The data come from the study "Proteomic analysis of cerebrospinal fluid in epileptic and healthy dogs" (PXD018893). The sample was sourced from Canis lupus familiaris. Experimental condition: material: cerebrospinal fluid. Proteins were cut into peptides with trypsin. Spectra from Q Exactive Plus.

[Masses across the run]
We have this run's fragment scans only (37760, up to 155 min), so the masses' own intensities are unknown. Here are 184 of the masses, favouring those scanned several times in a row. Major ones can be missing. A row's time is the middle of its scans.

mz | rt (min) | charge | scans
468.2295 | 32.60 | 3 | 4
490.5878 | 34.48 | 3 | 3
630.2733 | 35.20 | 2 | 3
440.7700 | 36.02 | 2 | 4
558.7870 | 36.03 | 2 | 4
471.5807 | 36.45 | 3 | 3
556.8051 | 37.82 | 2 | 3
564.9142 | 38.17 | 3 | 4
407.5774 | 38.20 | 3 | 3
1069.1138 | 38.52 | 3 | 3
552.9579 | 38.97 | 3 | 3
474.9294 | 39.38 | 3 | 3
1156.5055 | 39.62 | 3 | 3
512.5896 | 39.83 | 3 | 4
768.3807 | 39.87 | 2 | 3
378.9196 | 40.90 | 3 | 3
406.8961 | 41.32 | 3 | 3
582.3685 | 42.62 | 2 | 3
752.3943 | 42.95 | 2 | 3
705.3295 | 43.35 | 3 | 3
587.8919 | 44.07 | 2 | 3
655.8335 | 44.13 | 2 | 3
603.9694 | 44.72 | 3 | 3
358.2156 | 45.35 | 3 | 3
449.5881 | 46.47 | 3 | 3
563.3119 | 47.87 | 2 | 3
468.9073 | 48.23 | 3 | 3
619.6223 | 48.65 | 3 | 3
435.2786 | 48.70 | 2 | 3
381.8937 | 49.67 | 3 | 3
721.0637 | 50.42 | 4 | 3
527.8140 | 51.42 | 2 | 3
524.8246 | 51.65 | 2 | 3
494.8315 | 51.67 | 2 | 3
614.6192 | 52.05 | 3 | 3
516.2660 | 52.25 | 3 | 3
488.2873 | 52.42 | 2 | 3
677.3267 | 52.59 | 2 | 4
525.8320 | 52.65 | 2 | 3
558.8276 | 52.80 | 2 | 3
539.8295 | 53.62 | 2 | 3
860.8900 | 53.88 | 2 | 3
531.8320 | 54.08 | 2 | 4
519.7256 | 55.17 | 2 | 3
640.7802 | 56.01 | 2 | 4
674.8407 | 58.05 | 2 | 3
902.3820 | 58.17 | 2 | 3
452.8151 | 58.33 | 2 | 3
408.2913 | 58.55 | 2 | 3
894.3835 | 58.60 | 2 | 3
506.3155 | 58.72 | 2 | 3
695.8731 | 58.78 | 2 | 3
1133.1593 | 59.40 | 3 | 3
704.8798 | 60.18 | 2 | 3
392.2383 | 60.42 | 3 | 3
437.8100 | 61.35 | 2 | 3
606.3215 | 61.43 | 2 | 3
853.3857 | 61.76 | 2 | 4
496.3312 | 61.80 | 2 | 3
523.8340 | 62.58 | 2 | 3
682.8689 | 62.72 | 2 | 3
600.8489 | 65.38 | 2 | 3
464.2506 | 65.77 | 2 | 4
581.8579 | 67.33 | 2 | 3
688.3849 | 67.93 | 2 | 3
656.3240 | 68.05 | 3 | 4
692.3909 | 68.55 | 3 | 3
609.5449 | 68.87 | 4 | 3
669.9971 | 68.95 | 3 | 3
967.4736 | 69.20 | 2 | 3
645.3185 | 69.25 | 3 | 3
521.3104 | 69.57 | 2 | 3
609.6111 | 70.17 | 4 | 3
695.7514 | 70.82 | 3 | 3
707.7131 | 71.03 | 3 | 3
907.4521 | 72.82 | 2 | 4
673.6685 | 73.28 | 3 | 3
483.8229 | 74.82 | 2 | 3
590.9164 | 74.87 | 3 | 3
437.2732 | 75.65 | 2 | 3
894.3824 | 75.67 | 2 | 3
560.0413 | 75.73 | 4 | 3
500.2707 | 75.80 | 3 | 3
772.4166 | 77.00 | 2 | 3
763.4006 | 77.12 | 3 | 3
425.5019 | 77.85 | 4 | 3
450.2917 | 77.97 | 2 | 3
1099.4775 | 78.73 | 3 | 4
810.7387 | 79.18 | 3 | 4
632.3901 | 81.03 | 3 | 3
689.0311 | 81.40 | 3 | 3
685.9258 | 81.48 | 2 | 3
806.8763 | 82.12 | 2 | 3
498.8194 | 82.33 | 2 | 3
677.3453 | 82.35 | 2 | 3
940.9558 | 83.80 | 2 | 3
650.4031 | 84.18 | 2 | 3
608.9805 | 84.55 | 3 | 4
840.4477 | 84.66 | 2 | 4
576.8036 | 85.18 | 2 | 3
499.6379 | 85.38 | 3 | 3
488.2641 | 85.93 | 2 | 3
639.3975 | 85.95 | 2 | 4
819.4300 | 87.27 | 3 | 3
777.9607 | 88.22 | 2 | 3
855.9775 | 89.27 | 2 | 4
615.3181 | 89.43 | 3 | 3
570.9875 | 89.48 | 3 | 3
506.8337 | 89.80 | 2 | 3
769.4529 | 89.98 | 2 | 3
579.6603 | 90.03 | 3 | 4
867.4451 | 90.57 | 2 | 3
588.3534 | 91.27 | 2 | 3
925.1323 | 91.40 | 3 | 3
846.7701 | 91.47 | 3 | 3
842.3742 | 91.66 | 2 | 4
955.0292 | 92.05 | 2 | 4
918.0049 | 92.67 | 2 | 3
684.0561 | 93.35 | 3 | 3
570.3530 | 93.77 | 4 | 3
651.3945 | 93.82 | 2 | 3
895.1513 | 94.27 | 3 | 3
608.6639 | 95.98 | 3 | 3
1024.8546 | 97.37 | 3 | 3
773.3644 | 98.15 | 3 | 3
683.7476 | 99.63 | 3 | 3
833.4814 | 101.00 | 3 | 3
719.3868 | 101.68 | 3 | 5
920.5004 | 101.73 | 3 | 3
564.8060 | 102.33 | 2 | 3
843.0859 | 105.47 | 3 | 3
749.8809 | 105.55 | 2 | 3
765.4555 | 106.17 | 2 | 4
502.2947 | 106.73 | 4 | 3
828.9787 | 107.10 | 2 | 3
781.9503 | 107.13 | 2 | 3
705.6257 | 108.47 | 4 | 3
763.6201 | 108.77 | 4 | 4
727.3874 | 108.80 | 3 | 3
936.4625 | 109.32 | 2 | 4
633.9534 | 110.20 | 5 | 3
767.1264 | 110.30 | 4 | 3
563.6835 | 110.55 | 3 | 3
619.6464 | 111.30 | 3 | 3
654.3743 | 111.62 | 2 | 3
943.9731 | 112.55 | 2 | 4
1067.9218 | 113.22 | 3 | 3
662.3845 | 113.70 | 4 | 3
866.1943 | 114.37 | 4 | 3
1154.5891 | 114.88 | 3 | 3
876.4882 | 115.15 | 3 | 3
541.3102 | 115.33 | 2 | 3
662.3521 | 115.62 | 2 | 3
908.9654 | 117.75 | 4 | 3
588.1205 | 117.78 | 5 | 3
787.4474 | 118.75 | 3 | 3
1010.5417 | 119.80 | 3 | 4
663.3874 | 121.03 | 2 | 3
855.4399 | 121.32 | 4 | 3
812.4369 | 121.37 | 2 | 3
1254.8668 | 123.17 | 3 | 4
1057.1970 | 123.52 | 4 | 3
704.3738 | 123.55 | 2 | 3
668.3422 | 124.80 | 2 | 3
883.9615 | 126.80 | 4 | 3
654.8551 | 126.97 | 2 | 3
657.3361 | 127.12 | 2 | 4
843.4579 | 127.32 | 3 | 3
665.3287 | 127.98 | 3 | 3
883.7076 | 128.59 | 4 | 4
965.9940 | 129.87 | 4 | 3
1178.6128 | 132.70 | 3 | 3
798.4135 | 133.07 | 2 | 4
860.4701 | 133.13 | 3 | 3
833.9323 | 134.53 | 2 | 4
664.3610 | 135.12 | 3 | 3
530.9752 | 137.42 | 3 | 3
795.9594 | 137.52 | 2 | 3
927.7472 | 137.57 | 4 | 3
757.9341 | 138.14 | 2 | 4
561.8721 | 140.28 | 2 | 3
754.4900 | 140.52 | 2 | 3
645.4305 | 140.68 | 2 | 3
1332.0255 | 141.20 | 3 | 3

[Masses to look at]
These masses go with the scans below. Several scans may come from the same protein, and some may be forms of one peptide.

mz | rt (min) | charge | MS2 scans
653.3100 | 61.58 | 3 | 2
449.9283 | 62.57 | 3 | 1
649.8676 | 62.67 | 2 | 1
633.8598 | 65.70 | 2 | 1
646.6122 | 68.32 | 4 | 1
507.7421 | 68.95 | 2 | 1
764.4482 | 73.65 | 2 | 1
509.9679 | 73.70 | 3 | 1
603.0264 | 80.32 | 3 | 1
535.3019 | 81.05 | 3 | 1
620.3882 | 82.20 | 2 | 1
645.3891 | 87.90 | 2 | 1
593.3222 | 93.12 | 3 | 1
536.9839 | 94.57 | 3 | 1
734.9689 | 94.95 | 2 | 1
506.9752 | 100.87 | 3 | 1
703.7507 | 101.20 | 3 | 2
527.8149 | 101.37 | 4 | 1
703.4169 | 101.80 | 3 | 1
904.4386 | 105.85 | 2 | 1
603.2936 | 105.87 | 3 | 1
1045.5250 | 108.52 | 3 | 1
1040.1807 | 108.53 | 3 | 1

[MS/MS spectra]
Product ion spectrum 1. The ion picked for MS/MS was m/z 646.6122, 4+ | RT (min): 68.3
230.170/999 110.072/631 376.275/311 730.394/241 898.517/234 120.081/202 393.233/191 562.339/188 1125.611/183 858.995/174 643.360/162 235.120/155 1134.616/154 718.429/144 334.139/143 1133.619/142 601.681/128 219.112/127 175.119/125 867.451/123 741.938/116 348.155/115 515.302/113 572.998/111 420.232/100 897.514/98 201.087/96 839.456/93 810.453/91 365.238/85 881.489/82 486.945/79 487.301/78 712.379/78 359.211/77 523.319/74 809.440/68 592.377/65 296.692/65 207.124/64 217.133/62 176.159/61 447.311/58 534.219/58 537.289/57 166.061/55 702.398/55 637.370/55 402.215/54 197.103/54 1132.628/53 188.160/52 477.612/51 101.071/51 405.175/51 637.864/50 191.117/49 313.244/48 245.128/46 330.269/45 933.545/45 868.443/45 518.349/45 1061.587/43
Peak assignments:
101.071: immonium Q
110.072: immonium H
120.081: immonium F
207.124: int HP-CO
217.133: int PF-CO
230.170: tag ion
235.120: int HP
245.128: int PF
376.275: y1
402.215: b2
486.945: b9+++
515.302: b3
562.339: y3
572.998: y11+++
592.377: int PHK[TMT6plex]
643.360: b4
702.398: a5
712.379: b5-H2O
718.429: y5
730.394: b5
741.938: y9++
839.456: a6
858.995: y11++
867.451: b6
881.489: y6
1125.611: y8
Peptide matches:
1. [TMT6plex]-DGIQSHPHK[TMT6plex]PFYGVGEK[TMT6plex] 99%
Protein: Complement component C7 (C7, A0A8I3MQ72)

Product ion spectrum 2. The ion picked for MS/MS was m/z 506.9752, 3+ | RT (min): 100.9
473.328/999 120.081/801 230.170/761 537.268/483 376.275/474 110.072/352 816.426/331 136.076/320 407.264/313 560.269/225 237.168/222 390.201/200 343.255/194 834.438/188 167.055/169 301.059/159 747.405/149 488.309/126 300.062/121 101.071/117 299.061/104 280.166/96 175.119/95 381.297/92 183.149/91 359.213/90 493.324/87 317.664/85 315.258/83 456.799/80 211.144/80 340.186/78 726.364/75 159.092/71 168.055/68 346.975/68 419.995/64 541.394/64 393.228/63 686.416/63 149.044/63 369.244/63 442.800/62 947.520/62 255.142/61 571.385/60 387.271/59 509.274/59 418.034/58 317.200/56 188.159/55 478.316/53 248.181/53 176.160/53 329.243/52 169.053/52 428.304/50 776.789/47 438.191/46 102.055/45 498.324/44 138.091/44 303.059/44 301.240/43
Peak assignments:
120.081: immonium F
183.149: int PL-CO
211.144: int PL
230.170: tag ion
237.168: y2++
376.275: y1
390.201: b1
473.328: y2
509.274: a2
537.268: b2
747.405: b4
816.426: b5-H2O
834.438: b5
947.520: b6
Peptide matches:
1. [TMT6plex]-C[Carbamidomethyl]FPLSLVPK[TMT6plex] 99%
Protein: Complement component C7 (C7, A0A8I3MQ72)

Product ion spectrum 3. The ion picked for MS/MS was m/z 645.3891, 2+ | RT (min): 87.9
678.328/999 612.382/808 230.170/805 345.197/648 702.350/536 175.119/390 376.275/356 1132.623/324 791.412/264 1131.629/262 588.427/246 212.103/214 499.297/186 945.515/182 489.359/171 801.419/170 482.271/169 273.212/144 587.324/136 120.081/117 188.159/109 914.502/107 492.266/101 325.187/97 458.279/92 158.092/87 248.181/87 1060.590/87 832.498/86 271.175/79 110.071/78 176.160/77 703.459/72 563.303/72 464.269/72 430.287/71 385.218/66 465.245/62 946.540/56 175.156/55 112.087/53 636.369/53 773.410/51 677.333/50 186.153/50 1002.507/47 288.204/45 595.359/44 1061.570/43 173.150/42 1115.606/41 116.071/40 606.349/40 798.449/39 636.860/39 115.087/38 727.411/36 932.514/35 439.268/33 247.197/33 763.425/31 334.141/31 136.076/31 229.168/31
Peak assignments:
230.170: tag ion
345.197: b1
376.275: y1
430.287: a2
458.279: b2
489.359: y2
587.324: b3
588.427: y3
702.350: b4
703.459: y4
801.419: b5
832.498: y5
914.502: b6
Peptide matches:
1. [TMT6plex]-DLEDVLK[TMT6plex] 99%
Protein: Complement component C7 (C7, A0A8I3MQ72)
Apparently also in the isolation window: [TMT6plex]-DFADIPNLR (2+, m/z 645.36): y1 175.119, y2 288.204, b2 492.266, y4 499.297, b3 563.303, y5 612.382, b4 678.328, y6 727.411, b5 791.412, y7 798.449, y8 945.515, b7 1002.507

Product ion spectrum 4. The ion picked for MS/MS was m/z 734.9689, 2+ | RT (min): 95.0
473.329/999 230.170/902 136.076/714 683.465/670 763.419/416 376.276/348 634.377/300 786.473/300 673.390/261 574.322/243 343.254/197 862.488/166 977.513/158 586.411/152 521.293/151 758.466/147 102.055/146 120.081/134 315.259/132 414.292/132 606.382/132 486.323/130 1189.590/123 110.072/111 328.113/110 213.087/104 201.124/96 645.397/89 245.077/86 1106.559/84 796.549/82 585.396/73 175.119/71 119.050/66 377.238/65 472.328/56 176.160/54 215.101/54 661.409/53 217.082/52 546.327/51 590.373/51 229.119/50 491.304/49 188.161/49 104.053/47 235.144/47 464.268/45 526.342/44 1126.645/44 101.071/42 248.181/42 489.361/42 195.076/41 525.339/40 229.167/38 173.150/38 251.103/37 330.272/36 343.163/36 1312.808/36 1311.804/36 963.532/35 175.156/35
Peak assignments:
230.170: tag ion
315.259: a1
343.254: b1
376.276: y1
414.292: b2
472.328: y2-NH3
489.361: y2
546.327: a3
574.322: b3
586.411: y3
645.397: a4
673.390: b4
683.465: y4
786.473: b5
796.549: y5
Peptide matches:
1. [TMT6plex]-IAC[Carbamidomethyl]VLPPLK[TMT6plex] 99%
Protein: Complement component C7 (C7, A0A8I3MQ72)

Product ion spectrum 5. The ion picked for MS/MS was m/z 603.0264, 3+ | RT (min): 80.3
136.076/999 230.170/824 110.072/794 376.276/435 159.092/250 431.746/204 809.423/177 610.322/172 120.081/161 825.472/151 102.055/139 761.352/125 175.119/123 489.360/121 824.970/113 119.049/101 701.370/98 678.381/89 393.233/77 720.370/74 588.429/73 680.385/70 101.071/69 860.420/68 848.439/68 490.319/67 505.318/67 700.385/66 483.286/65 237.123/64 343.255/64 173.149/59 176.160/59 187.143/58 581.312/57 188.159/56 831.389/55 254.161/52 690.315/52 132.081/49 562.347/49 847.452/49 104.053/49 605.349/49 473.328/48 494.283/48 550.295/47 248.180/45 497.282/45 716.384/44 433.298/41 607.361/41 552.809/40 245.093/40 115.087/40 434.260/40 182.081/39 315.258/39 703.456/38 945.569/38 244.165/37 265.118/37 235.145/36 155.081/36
Compared with scan 3, the neutral mass is about 517.29 Da heavier. Shared peaks include scan 3's y1, y2, y3 and y4.
Peak assignments:
102.055: immonium E
230.170: tag ion
376.276: y1
431.746: b3++
489.360: y2
552.809: b5++
588.429: y3
610.322: b6++
703.456: y4
Peptide matches:
1. [TMT6plex]-C[Carbamidomethyl]K[TMT6plex]DLEDVLK[TMT6plex] 90%
Protein: Complement component C7 (C7, A0A8I3MQ72)

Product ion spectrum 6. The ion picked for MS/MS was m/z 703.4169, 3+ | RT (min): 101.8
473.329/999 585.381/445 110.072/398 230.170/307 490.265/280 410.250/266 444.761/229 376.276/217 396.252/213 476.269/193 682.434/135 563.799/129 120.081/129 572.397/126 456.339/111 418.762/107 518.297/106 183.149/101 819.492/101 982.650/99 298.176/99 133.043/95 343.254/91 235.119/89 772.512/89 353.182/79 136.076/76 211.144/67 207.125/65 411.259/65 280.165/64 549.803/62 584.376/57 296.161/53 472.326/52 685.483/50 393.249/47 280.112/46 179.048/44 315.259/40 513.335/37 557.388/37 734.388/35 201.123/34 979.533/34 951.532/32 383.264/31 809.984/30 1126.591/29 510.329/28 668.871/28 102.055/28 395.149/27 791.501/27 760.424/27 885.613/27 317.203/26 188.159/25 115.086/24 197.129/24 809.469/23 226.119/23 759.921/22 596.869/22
Against scan 2, the neutral mass is about 589.33 Da heavier. Shared peaks include scan 2's y1 and y2. Moved by the same mass: that scan's b2 to 1126.591 (b7 here).
Peak assignments:
102.055: immonium E
110.072: immonium H
120.081: immonium F
133.043: immonium C(cam)
183.149: int PL-CO
197.129: int VP
201.123: int LS
207.125: int PH-CO
211.144: int PL
230.170: tag ion
235.119: int PH
280.165: int PLS-H2O
298.176: int PLS
315.259: a1
343.254: b1
376.276: y1
395.149: int PHC[Carbamidomethyl]
410.250: b5++
411.259: int PLSL
456.339: b2
473.329: y2
490.265: b6++
510.329: int PLSLV
557.388: a3
563.799: b7++
572.397: y3
585.381: b3
668.871: b9++
682.434: b4
685.483: y4
759.921: b11-H2O++
760.424: b11-H2O++ 13C
772.512: y5
791.501: a5
819.492: b5
982.650: y7
1126.591: b7
Peptide matches:
1. [TMT6plex]-LIEPHC[Carbamidomethyl]FPLSLVPK[TMT6plex] 99%
Protein: Complement component C7 (C7, A0A8I3MQ72)

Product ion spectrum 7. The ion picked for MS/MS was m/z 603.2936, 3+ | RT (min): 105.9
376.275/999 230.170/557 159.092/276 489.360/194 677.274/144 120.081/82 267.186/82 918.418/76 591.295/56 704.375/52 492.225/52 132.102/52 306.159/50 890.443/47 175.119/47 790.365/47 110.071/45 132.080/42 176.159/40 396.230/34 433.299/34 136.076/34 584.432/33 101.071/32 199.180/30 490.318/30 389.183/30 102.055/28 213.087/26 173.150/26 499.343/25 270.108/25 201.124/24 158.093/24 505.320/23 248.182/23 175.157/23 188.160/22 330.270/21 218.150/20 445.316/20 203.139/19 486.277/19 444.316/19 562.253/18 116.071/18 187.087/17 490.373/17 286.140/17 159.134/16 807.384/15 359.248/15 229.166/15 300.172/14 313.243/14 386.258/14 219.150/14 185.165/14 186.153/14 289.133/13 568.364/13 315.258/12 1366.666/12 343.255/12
Peak assignments:
101.071: immonium Q
102.055: immonium E
158.093: y1-NH3
159.092: immonium W
175.119: y1
230.170: tag ion
286.140: int VGE
289.133: y2-NH3
306.159: y2
492.225: y4
562.253: b3
591.295: y5
677.274: b4
704.375: y6
790.365: b5
890.443: y7
918.418: b6
Peptide matches:
1. [TMT6plex]-C[Carbamidomethyl]GDDLQWLVGEMR 99%
Protein: Complement component C7 (C7, A0A8I3MQ72)

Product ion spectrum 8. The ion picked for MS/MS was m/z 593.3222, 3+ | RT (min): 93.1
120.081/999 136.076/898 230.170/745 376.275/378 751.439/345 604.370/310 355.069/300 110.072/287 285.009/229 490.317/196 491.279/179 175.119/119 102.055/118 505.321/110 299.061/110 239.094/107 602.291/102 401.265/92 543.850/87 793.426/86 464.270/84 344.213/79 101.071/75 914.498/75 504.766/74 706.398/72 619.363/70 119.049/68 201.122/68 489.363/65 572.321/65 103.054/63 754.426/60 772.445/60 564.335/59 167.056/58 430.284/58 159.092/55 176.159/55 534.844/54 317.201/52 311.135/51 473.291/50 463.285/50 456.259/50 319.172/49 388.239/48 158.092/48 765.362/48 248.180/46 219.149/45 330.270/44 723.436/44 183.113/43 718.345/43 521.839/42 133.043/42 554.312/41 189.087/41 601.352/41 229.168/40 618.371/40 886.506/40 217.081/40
Peak assignments:
102.055: immonium E
120.081: immonium F
136.076: immonium Y
189.087: int SE-CO
217.081: int SE
230.170: tag ion
344.213: b1
376.275: y1
463.285: a2
473.291: y2-NH3
490.317: y2
491.279: b2
601.352: y3-H2O
604.370: b3
619.363: y3
706.398: y4
723.436: a4
751.439: b4
793.426: y5
886.506: a5
914.498: b5
Peptide matches:
1. [TMT6plex]-NFLFYASSENK[TMT6plex] 99%
Protein: Complement component C7 (C7, A0A8I3MQ72)

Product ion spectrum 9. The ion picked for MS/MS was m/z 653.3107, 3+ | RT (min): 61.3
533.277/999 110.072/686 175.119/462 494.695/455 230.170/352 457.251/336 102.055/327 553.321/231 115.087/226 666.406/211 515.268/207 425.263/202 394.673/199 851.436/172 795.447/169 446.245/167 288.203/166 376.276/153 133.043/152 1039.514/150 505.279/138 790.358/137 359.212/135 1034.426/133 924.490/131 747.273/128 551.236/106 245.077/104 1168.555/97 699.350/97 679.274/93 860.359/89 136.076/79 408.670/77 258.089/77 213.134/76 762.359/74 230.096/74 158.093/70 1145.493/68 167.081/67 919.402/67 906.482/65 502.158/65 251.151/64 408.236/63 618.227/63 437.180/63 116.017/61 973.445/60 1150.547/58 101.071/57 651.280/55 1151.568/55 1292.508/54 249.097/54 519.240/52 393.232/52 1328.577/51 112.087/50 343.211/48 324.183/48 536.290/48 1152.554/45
Peak assignments:
101.071: immonium Q
102.055: immonium E
110.072: immonium H
112.087: immonium R-NH3
133.043: immonium C(cam)
158.093: y1-NH3
175.119: y1
213.134: y3++
230.096: int PC[Carbamidomethyl]-CO
230.170: tag ion
245.077: int ED
251.151: int HL
258.089: int PC[Carbamidomethyl]
288.203: y2
359.212: b1
408.236: y3-NH3
425.263: y3
446.245: b2
502.158: int PC[Carbamidomethyl]ED
505.279: a3
515.268: b3-H2O
533.277: b3
536.290: y4-NH3
553.321: y4
666.406: y5
762.359: a5
790.358: b5
795.447: y6
906.482: y7-H2O
919.402: b6
924.490: y7
1034.426: b7
1039.514: y8
1150.547: y9-H2O
1168.555: y9
1292.508: b9
1328.577: y10
Peptide matches:
1. [TMT6plex]-ESSPC[Carbamidomethyl]EDEELQHLR 99%
Protein: Complement component C7 (C7, A0A8I3MQ72)

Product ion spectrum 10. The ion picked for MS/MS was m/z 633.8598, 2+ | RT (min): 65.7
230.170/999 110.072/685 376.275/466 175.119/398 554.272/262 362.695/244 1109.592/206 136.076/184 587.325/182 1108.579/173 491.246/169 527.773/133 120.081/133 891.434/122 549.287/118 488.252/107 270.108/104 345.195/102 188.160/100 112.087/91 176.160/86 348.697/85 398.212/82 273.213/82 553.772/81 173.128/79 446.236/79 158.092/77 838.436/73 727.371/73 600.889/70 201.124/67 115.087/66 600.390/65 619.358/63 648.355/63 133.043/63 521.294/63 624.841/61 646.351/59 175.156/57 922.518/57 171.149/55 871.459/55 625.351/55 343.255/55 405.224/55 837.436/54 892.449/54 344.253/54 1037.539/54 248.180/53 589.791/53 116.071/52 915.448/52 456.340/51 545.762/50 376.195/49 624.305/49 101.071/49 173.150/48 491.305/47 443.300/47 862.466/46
Peak assignments:
101.071: immonium Q
120.081: immonium F
230.170: tag ion
345.195: b1
376.275: y1
491.305: y2
521.294: a3
549.287: b3
619.358: y3
624.841: prec-H2O++
625.351: prec-NH3++
648.355: b4
891.434: b6
922.518: y6
Peptide matches:
1. [TMT6plex]-DGFVQDK[TMT6plex] 98%
Protein: Complement component C7 (C7, A0A8I3MQ72)

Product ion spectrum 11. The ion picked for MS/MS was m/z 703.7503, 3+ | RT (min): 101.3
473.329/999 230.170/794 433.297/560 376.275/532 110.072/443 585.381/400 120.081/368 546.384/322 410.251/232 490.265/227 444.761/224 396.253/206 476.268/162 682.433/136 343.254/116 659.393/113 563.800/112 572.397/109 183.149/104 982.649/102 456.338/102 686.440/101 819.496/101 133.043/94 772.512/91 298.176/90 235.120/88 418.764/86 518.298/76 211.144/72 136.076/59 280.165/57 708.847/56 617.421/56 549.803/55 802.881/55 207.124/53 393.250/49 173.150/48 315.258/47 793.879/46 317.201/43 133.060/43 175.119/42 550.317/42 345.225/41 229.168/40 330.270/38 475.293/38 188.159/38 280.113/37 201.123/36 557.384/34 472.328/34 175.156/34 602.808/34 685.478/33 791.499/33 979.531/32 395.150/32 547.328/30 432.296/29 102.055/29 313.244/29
Peak assignments:
102.055: immonium E
110.072: immonium H
120.081: immonium F
133.043: immonium C(cam)
183.149: int PL-CO
201.123: int LS
207.124: int PH-CO
211.144: int PL
230.170: tag ion
235.120: int PH
280.165: int PLS-H2O
298.176: int PLS
315.258: a1
343.254: b1
376.275: y1
395.150: int PHC[Carbamidomethyl]
410.251: b5++
456.338: b2
473.329: y2
490.265: b6++
557.384: a3
563.800: b7++
572.397: y3
585.381: b3
682.433: b4
685.478: y4
772.512: y5
791.499: a5
819.496: b5
979.531: b6
982.649: y7
Peptide matches:
1. [TMT6plex]-LIEPHC[Carbamidomethyl]FPLSLVPK[TMT6plex] at M+1 99%
Protein: Complement component C7 (C7, A0A8I3MQ72)

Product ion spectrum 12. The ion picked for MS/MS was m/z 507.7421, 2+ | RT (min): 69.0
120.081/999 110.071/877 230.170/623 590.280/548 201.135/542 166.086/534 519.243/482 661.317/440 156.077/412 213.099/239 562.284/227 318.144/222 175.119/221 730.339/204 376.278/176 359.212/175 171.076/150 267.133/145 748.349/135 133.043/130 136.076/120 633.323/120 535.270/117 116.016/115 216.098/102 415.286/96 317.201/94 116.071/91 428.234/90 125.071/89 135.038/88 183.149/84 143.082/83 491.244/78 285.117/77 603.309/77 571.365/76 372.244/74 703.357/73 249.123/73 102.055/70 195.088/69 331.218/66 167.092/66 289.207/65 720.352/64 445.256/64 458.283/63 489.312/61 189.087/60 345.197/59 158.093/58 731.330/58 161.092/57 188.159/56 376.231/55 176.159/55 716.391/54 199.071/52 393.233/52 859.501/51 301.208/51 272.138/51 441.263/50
Peak assignments:
102.055: immonium E
120.081: immonium F
133.043: immonium C(cam)
166.086: y1
230.170: tag ion
249.123: y2-H2O
267.133: y2
331.218: a1
359.212: b1
491.244: a2
519.243: b2
562.284: a3
590.280: b3
633.323: a4
661.317: b4
720.352: a5
730.339: b5-H2O
748.349: b5
Peptide matches:
1. [TMT6plex]-EC[Carbamidomethyl]AASTF 99%
Protein: Complement component C7 (C7, A0A8I3MQ72)

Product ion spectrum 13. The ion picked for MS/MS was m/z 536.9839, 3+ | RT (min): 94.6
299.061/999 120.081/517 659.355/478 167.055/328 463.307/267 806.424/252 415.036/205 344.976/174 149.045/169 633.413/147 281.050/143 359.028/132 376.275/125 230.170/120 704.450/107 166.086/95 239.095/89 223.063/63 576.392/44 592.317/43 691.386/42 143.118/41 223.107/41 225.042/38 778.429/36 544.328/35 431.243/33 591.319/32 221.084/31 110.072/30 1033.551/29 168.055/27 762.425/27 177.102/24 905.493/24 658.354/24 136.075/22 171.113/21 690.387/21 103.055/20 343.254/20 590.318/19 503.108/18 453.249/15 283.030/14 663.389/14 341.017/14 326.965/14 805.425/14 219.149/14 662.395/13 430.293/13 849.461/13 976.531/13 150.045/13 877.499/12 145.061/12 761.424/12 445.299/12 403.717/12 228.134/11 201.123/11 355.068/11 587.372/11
Peak assignments:
120.081: immonium F
228.134: int VAG
230.170: tag ion
376.275: y1
431.243: b3
445.299: y2-H2O
463.307: y2
544.328: b4
576.392: y3
633.413: y4
659.355: b5
704.450: y5
778.429: a6
806.424: b6
877.499: a7
905.493: b7
976.531: b8
1033.551: b9
Peptide matches:
1. [TMT6plex]-GGSLDFVAGLSK[TMT6plex] 99%
Protein: Complement component C7 (C7, A0A8I3MQ72)

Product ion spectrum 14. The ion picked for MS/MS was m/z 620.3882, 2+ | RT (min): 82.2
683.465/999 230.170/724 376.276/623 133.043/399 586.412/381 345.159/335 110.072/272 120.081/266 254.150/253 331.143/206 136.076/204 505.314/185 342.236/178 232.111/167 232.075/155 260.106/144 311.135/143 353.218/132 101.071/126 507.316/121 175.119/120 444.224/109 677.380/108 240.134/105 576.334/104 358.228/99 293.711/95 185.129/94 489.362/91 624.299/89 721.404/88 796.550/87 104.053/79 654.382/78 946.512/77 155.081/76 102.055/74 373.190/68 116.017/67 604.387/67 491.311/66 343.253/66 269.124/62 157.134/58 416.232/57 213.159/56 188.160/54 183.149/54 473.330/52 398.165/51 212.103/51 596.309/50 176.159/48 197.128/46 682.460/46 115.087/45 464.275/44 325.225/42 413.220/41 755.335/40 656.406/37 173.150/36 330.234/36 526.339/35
Against scan 4, the neutral mass is about 229.16 Da lighter. The peaks in common include that scan's y1, y2, y3, y4 and y5. Moved by the same mass: that scan's b2 to 185.129, b3 to 345.159, b4 to 444.224.
Peak assignments:
133.043: immonium C(cam)
157.134: a2
185.129: b2
230.170: tag ion
331.143: int AC[Carbamidomethyl]V
342.236: y4++
345.159: b3
373.190: int C[Carbamidomethyl]VL
376.276: y1
416.232: a4
444.224: b4
489.362: y2
586.412: y3
683.465: y4
796.550: y5
Peptide matches:
1. IAC[Carbamidomethyl]VLPPLK[TMT6plex] 99%
Protein: Complement component C7 (C7, A0A8I3MQ72)

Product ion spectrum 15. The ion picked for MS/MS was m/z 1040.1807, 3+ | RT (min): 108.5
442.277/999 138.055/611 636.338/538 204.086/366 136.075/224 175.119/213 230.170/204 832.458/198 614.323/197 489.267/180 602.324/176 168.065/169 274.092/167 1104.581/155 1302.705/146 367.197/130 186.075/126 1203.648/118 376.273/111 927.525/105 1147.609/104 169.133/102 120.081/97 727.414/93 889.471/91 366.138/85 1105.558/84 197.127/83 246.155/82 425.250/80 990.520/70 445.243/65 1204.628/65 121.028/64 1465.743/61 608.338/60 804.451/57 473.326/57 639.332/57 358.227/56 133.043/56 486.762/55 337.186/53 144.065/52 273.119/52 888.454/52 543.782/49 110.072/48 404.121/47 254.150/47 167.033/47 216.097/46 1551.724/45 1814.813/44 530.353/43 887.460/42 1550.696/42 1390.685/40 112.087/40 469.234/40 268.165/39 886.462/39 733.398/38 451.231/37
Peak assignments:
112.087: immonium R-NH3
120.081: immonium F
133.043: immonium C(cam)
136.075: immonium Y
169.133: int PV-CO
175.119: y1
197.127: int PV
216.097: int TN
230.170: tag ion
246.155: y2
254.150: int PVG
268.165: int PVA
273.119: int GTN
358.227: b2
404.121: int C[Carbamidomethyl]NE
425.250: y4-NH3
442.277: y4
489.267: b3
608.338: a4
614.323: y6
636.338: b4
727.414: y7
733.398: b5
832.458: b6
889.471: b7
927.525: y9
990.520: b8
1104.581: b9
1147.609: y11
1203.648: b10
1302.705: b11
1390.685: y13
1814.813: y16
Peptide matches:
1. [TMT6plex]-GAMFPVGTNVVYTC[Carbamidomethyl]NEGYSLIGDPVAR at M+2 50%
2. [TMT6plex]-GAMFPVGTNVVYTC[Carbamidomethyl]N[Deamidated]EGYSLIGDPVAR at M+1 40%
A deamidated peptide is hard to tell from a heavier isotope of the unmodified one.
Protein: Complement component C7 (C7, A0A8I3MQ72)

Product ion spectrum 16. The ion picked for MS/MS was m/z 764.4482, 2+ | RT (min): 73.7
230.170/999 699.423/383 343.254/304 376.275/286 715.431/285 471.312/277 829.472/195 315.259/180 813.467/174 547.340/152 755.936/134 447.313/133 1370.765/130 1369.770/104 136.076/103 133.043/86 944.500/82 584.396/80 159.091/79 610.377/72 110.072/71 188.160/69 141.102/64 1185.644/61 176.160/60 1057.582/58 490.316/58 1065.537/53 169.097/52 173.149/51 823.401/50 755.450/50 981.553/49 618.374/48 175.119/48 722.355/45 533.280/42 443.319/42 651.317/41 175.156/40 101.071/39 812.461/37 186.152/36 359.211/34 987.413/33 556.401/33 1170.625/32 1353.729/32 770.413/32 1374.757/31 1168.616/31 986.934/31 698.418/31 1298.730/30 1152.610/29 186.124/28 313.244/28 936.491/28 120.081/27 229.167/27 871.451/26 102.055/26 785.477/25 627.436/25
Peak assignments:
101.071: immonium Q
141.102: int PA-CO
169.097: int PA
230.170: tag ion
315.259: a1
343.254: b1
376.275: y1
443.319: a2
471.312: b2
490.316: y2
547.340: y3
556.401: a3
584.396: b3
618.374: y4
699.423: b4
715.431: y5
755.936: prec-NH3++
785.477: a5
813.467: b5
829.472: y6
944.500: y7
981.553: b7
1057.582: y8
1152.610: b9
1168.616: y9-NH3
1185.644: y9
Peptide matches:
1. [TMT6plex]-LQLDNPAGNK[TMT6plex] 99%
Protein: Complement component C7 (C7, A0A8I3MQ72)

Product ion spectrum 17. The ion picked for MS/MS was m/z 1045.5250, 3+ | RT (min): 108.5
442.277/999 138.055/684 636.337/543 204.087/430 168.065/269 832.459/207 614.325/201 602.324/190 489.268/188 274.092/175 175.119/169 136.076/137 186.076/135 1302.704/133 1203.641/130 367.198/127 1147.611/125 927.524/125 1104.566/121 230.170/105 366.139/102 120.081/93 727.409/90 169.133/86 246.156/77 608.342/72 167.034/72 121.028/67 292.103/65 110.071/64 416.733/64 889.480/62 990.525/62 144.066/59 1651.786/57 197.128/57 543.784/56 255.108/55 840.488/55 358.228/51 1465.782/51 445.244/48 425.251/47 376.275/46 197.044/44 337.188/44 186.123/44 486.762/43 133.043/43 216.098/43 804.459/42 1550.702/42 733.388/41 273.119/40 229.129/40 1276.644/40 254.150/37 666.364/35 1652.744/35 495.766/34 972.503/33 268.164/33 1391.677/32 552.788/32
Peak assignments:
120.081: immonium F
133.043: immonium C(cam)
136.076: immonium Y
175.119: y1
229.129: y2-NH3
230.170: tag ion
246.156: y2
254.150: int PVG
255.108: int GTN-H2O
273.119: int GTN
358.228: b2
489.268: b3
608.342: a4
636.337: b4
733.388: b5
804.459: a6
832.459: b6
889.480: b7
990.525: b8
1104.566: b9
1203.641: b10
1302.704: b11
1465.782: b12
Peptide matches:
1. [TMT6plex]-GAMFPVGTNVVYTC[Carbamidomethyl]NEGYSLIGDP[Oxidation]VAR at M+2 90%
Protein: Complement component C7 (C7, A0A8I3MQ72)

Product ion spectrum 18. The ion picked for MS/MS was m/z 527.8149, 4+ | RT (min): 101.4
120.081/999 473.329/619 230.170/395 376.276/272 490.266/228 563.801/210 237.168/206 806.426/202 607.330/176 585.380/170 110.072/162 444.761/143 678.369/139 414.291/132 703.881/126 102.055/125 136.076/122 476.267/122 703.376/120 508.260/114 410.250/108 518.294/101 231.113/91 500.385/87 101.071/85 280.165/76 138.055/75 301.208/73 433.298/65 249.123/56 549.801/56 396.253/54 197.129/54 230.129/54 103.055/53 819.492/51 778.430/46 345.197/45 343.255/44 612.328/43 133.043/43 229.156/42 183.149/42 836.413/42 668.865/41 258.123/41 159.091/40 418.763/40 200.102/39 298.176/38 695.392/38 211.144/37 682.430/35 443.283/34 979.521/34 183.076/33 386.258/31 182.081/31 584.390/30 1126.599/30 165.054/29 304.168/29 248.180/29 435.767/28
Same neutral mass as scan 6, in a different charge state and at about the same time. Shared peaks include scan 6's b5, b5++, b6++, b7, b7++, b9++, y1 and y2.
Peak assignments:
102.055: immonium E
110.072: immonium H
120.081: immonium F
133.043: immonium C(cam)
183.149: int PL-CO
197.129: int VP
211.144: int PL
230.170: tag ion
237.168: y2++
280.165: int PLS-H2O
298.176: int PLS
343.255: b1
376.276: y1
410.250: b5++
473.329: y2
476.267: y10+++
490.266: b6++
563.801: b7++
585.380: b3
612.328: b8++
668.865: b9++
682.430: b4
703.376: b10-H2O++
703.881: b10-H2O++ 13C
819.492: b5
979.521: b6
1126.599: b7
Peptide matches:
1. [TMT6plex]-LIEPHC[Carbamidomethyl]FPLSLVPK[TMT6plex] 99%
Protein: Complement component C7 (C7, A0A8I3MQ72)

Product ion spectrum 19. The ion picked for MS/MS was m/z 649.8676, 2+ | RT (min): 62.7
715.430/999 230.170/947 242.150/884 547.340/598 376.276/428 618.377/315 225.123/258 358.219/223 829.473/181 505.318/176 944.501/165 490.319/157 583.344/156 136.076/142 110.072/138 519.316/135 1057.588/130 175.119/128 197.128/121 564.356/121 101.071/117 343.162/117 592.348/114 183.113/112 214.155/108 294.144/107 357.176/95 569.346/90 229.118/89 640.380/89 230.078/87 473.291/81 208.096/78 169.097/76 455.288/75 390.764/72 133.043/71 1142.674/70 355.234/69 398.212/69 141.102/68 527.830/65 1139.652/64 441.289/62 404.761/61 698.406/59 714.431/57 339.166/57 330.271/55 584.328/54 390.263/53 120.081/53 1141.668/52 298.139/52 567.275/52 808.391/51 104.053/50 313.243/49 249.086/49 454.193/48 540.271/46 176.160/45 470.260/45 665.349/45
Against scan 16, this peptide measures about 229.16 Da lighter. Recurring here: that scan's y1, y2, y3, y4, y5, y6, y7 and y8. Moved by the same mass: that scan's b2 to 242.150, b3 to 355.234, b4 to 470.260.
Peak assignments:
101.071: immonium Q
141.102: int PA-CO
169.097: int PA
214.155: a2
225.123: b2-NH3
229.118: int LD
230.078: int DN
230.170: tag ion
242.150: b2
343.162: int LDN
355.234: b3
357.176: int QLD
358.219: y5++
376.276: y1
470.260: b4
473.291: y2-NH3
490.319: y2
547.340: y3
567.275: b5-NH3
618.377: y4
698.406: y5-NH3
715.430: y5
829.473: y6
944.501: y7
1057.588: y8
Peptide matches:
1. LQLDNPAGNK[TMT6plex] 99%
Protein: Complement component C7 (C7, A0A8I3MQ72)

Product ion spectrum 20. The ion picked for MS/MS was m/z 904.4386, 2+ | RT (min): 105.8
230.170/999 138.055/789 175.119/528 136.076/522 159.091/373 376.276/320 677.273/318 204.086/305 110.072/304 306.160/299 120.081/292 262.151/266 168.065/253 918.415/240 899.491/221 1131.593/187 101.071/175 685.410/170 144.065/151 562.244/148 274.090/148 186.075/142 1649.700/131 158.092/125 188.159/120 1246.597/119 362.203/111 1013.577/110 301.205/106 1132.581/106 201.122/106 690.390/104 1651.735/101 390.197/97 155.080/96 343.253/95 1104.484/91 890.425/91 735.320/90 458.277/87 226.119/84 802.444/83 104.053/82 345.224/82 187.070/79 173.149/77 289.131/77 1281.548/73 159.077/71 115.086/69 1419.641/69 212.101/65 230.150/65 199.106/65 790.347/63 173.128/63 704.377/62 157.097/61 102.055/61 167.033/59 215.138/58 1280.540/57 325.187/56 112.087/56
The same neutral mass as scan 7, in a different charge state and at about the same time. The peaks in common include scan 7's b3, b4, b5, b6, y1, y2 and y6.
Peak assignments:
101.071: immonium Q
102.055: immonium E
104.053: immonium M
112.087: immonium R-NH3
158.092: y1-NH3
159.091: immonium W
175.119: y1
230.170: tag ion
289.131: y2-NH3
306.160: y2
362.203: a1
390.197: b1
562.244: b3
677.273: b4
704.377: y6
790.347: b5
890.425: a6
918.415: b6
1104.484: b7
1131.593: y9
Peptide matches:
1. [TMT6plex]-C[Carbamidomethyl]GDDLQWLVGEMR 99%
Protein: Complement component C7 (C7, A0A8I3MQ72)

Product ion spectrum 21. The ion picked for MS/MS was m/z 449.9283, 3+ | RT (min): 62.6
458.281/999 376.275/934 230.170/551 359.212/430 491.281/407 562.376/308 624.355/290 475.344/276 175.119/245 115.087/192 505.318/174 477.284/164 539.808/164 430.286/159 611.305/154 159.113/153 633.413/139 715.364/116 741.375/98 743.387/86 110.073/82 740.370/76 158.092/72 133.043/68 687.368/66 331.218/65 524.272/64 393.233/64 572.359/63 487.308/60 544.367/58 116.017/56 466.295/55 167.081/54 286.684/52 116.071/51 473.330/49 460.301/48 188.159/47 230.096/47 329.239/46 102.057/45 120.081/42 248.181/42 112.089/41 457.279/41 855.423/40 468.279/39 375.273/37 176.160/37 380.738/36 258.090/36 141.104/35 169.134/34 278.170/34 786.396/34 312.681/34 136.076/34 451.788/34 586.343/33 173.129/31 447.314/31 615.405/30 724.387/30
Peak assignments:
133.043: immonium C(cam)
230.096: int PC[Carbamidomethyl]-CO
230.170: tag ion
258.090: int PC[Carbamidomethyl]
331.218: a1
359.212: b1
376.275: y1
430.286: a2
458.281: b2
475.344: y2
544.367: y3-H2O
562.376: y3
615.405: y4-H2O
633.413: y4
687.368: a4
715.364: b4
786.396: b5
855.423: b6-H2O
Peptide matches:
1. [TMT6plex]-EVPC[Carbamidomethyl]ASVK[TMT6plex] 99%
Protein: Complement component C7 (C7, A0A8I3MQ72)

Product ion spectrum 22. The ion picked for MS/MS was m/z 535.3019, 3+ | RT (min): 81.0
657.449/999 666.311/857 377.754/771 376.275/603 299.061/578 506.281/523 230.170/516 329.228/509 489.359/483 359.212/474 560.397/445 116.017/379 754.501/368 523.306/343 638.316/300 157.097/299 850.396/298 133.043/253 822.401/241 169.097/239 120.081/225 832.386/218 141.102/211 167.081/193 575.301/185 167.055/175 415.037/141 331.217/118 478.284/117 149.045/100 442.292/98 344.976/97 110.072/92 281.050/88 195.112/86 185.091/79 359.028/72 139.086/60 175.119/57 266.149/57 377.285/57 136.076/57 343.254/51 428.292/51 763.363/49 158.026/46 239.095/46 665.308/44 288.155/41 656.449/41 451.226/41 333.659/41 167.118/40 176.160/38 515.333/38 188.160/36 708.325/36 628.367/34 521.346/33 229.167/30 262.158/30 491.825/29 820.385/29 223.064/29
Peak assignments:
120.081: immonium F
133.043: immonium C(cam)
141.102: int PA-CO
157.097: int PS-CO
167.081: int PS-H2O
167.118: int PP-CO
169.097: int PA
185.091: int PS
195.112: int PP
230.170: tag ion
266.149: int PPA
329.228: y4++
331.217: a1
359.212: b1
376.275: y1
377.754: y5++
478.284: a2
489.359: y2
506.281: b2
560.397: y3
638.316: a3
657.449: y4
666.311: b3
754.501: y5
763.363: b4
822.401: a5
832.386: b5-H2O
850.396: b5
Peptide matches:
1. [TMT6plex]-EFC[Carbamidomethyl]PSPPALK[TMT6plex] 99%
Protein: Complement component C7 (C7, A0A8I3MQ72)

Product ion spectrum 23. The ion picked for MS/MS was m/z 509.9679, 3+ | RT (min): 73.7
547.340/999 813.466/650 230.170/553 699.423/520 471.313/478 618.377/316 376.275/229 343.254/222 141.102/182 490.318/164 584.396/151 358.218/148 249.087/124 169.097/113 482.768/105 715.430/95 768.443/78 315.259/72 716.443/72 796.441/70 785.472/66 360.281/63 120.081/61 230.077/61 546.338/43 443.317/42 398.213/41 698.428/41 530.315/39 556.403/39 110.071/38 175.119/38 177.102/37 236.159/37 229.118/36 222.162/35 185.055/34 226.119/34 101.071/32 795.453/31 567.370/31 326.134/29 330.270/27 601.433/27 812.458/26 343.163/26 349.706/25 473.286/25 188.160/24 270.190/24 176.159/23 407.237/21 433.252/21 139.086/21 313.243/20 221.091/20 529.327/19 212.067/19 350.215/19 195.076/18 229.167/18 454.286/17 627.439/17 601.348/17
Same neutral mass as scan 16, in a different charge state and at about the same time. The peaks in common include scan 16's b3, b4, b5, y1, y2, y3, y4 and y5.
Peak assignments:
101.071: immonium Q
141.102: int PA-CO
169.097: int PA
226.119: int PAG
229.118: int LD
230.077: int DN
230.170: tag ion
315.259: a1
343.163: int LDN
343.254: b1
349.706: y5-NH3++
358.218: y5++
376.275: y1
443.317: a2
454.286: b2-NH3
471.313: b2
490.318: y2
529.327: y3-H2O
530.315: y3-NH3
547.340: y3
556.403: a3
567.370: b3-NH3
584.396: b3
601.348: y4-NH3
618.377: y4
699.423: b4
715.430: y5
785.472: a5
795.453: b5-H2O
796.441: b5-NH3
813.466: b5
Peptide matches:
1. [TMT6plex]-LQLDNPAGNK[TMT6plex] 99%
Protein: Complement component C7 (C7, A0A8I3MQ72)

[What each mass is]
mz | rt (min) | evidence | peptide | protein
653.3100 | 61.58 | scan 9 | [TMT6plex]-ESSPC[Carbamidomethyl]EDEELQHLR | Complement component C7 (A0A8I3MQ72)
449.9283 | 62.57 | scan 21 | [TMT6plex]-EVPC[Carbamidomethyl]ASVK[TMT6plex] | Complement component C7 (A0A8I3MQ72)
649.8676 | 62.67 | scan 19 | LQLDNPAGNK[TMT6plex] | Complement component C7 (A0A8I3MQ72)
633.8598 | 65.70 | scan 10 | [TMT6plex]-DGFVQDK[TMT6plex] | Complement component C7 (A0A8I3MQ72)
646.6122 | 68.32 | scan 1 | [TMT6plex]-DGIQSHPHK[TMT6plex]PFYGVGEK[TMT6plex] | Complement component C7 (A0A8I3MQ72)
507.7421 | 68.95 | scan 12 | [TMT6plex]-EC[Carbamidomethyl]AASTF | Complement component C7 (A0A8I3MQ72)
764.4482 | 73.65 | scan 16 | [TMT6plex]-LQLDNPAGNK[TMT6plex] | Complement component C7 (A0A8I3MQ72)
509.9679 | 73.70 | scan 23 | [TMT6plex]-LQLDNPAGNK[TMT6plex] | Complement component C7 (A0A8I3MQ72)
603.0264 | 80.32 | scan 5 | [TMT6plex]-C[Carbamidomethyl]K[TMT6plex]DLEDVLK[TMT6plex] | Complement component C7 (A0A8I3MQ72)
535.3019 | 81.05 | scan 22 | [TMT6plex]-EFC[Carbamidomethyl]PSPPALK[TMT6plex] | Complement component C7 (A0A8I3MQ72)
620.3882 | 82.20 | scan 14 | IAC[Carbamidomethyl]VLPPLK[TMT6plex] | Complement component C7 (A0A8I3MQ72)
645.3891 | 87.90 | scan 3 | [TMT6plex]-DLEDVLK[TMT6plex] | Complement component C7 (A0A8I3MQ72)
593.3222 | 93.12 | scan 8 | [TMT6plex]-NFLFYASSENK[TMT6plex] | Complement component C7 (A0A8I3MQ72)
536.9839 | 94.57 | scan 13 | [TMT6plex]-GGSLDFVAGLSK[TMT6plex] | Complement component C7 (A0A8I3MQ72)
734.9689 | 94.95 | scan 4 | [TMT6plex]-IAC[Carbamidomethyl]VLPPLK[TMT6plex] | Complement component C7 (A0A8I3MQ72)
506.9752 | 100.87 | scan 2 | [TMT6plex]-C[Carbamidomethyl]FPLSLVPK[TMT6plex] | Complement component C7 (A0A8I3MQ72)
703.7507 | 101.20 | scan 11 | [TMT6plex]-LIEPHC[Carbamidomethyl]FPLSLVPK[TMT6plex] at M+1 | Complement component C7 (A0A8I3MQ72)
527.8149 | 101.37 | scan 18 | [TMT6plex]-LIEPHC[Carbamidomethyl]FPLSLVPK[TMT6plex] | Complement component C7 (A0A8I3MQ72)
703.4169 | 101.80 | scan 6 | [TMT6plex]-LIEPHC[Carbamidomethyl]FPLSLVPK[TMT6plex] | Complement component C7 (A0A8I3MQ72)
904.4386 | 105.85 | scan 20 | [TMT6plex]-C[Carbamidomethyl]GDDLQWLVGEMR | Complement component C7 (A0A8I3MQ72)
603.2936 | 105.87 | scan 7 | [TMT6plex]-C[Carbamidomethyl]GDDLQWLVGEMR | Complement component C7 (A0A8I3MQ72)
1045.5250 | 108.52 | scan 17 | [TMT6plex]-GAMFPVGTNVVYTC[Carbamidomethyl]NEGYSLIGDP[Oxidation]VAR at M+2 | Complement component C7 (A0A8I3MQ72)
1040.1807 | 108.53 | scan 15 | [TMT6plex]-GAMFPVGTNVVYTC[Carbamidomethyl]NEGYSLIGDPVAR at M+2 (uncertain) | Complement component C7 (A0A8I3MQ72)

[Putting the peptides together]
- Scans 1, 2, 3, 4, 5, 6, 7, 8, 9, 10, 11, 12, 13, 14, 15, 16, 17, 18, 19, 20, 21, 22 and 23: 16 peptides of Complement component C7 (C7, A0A8I3MQ72). These scans cover residues 336-362, 380-401, 431-438, 542-626 and 630-655 of its 863 residues.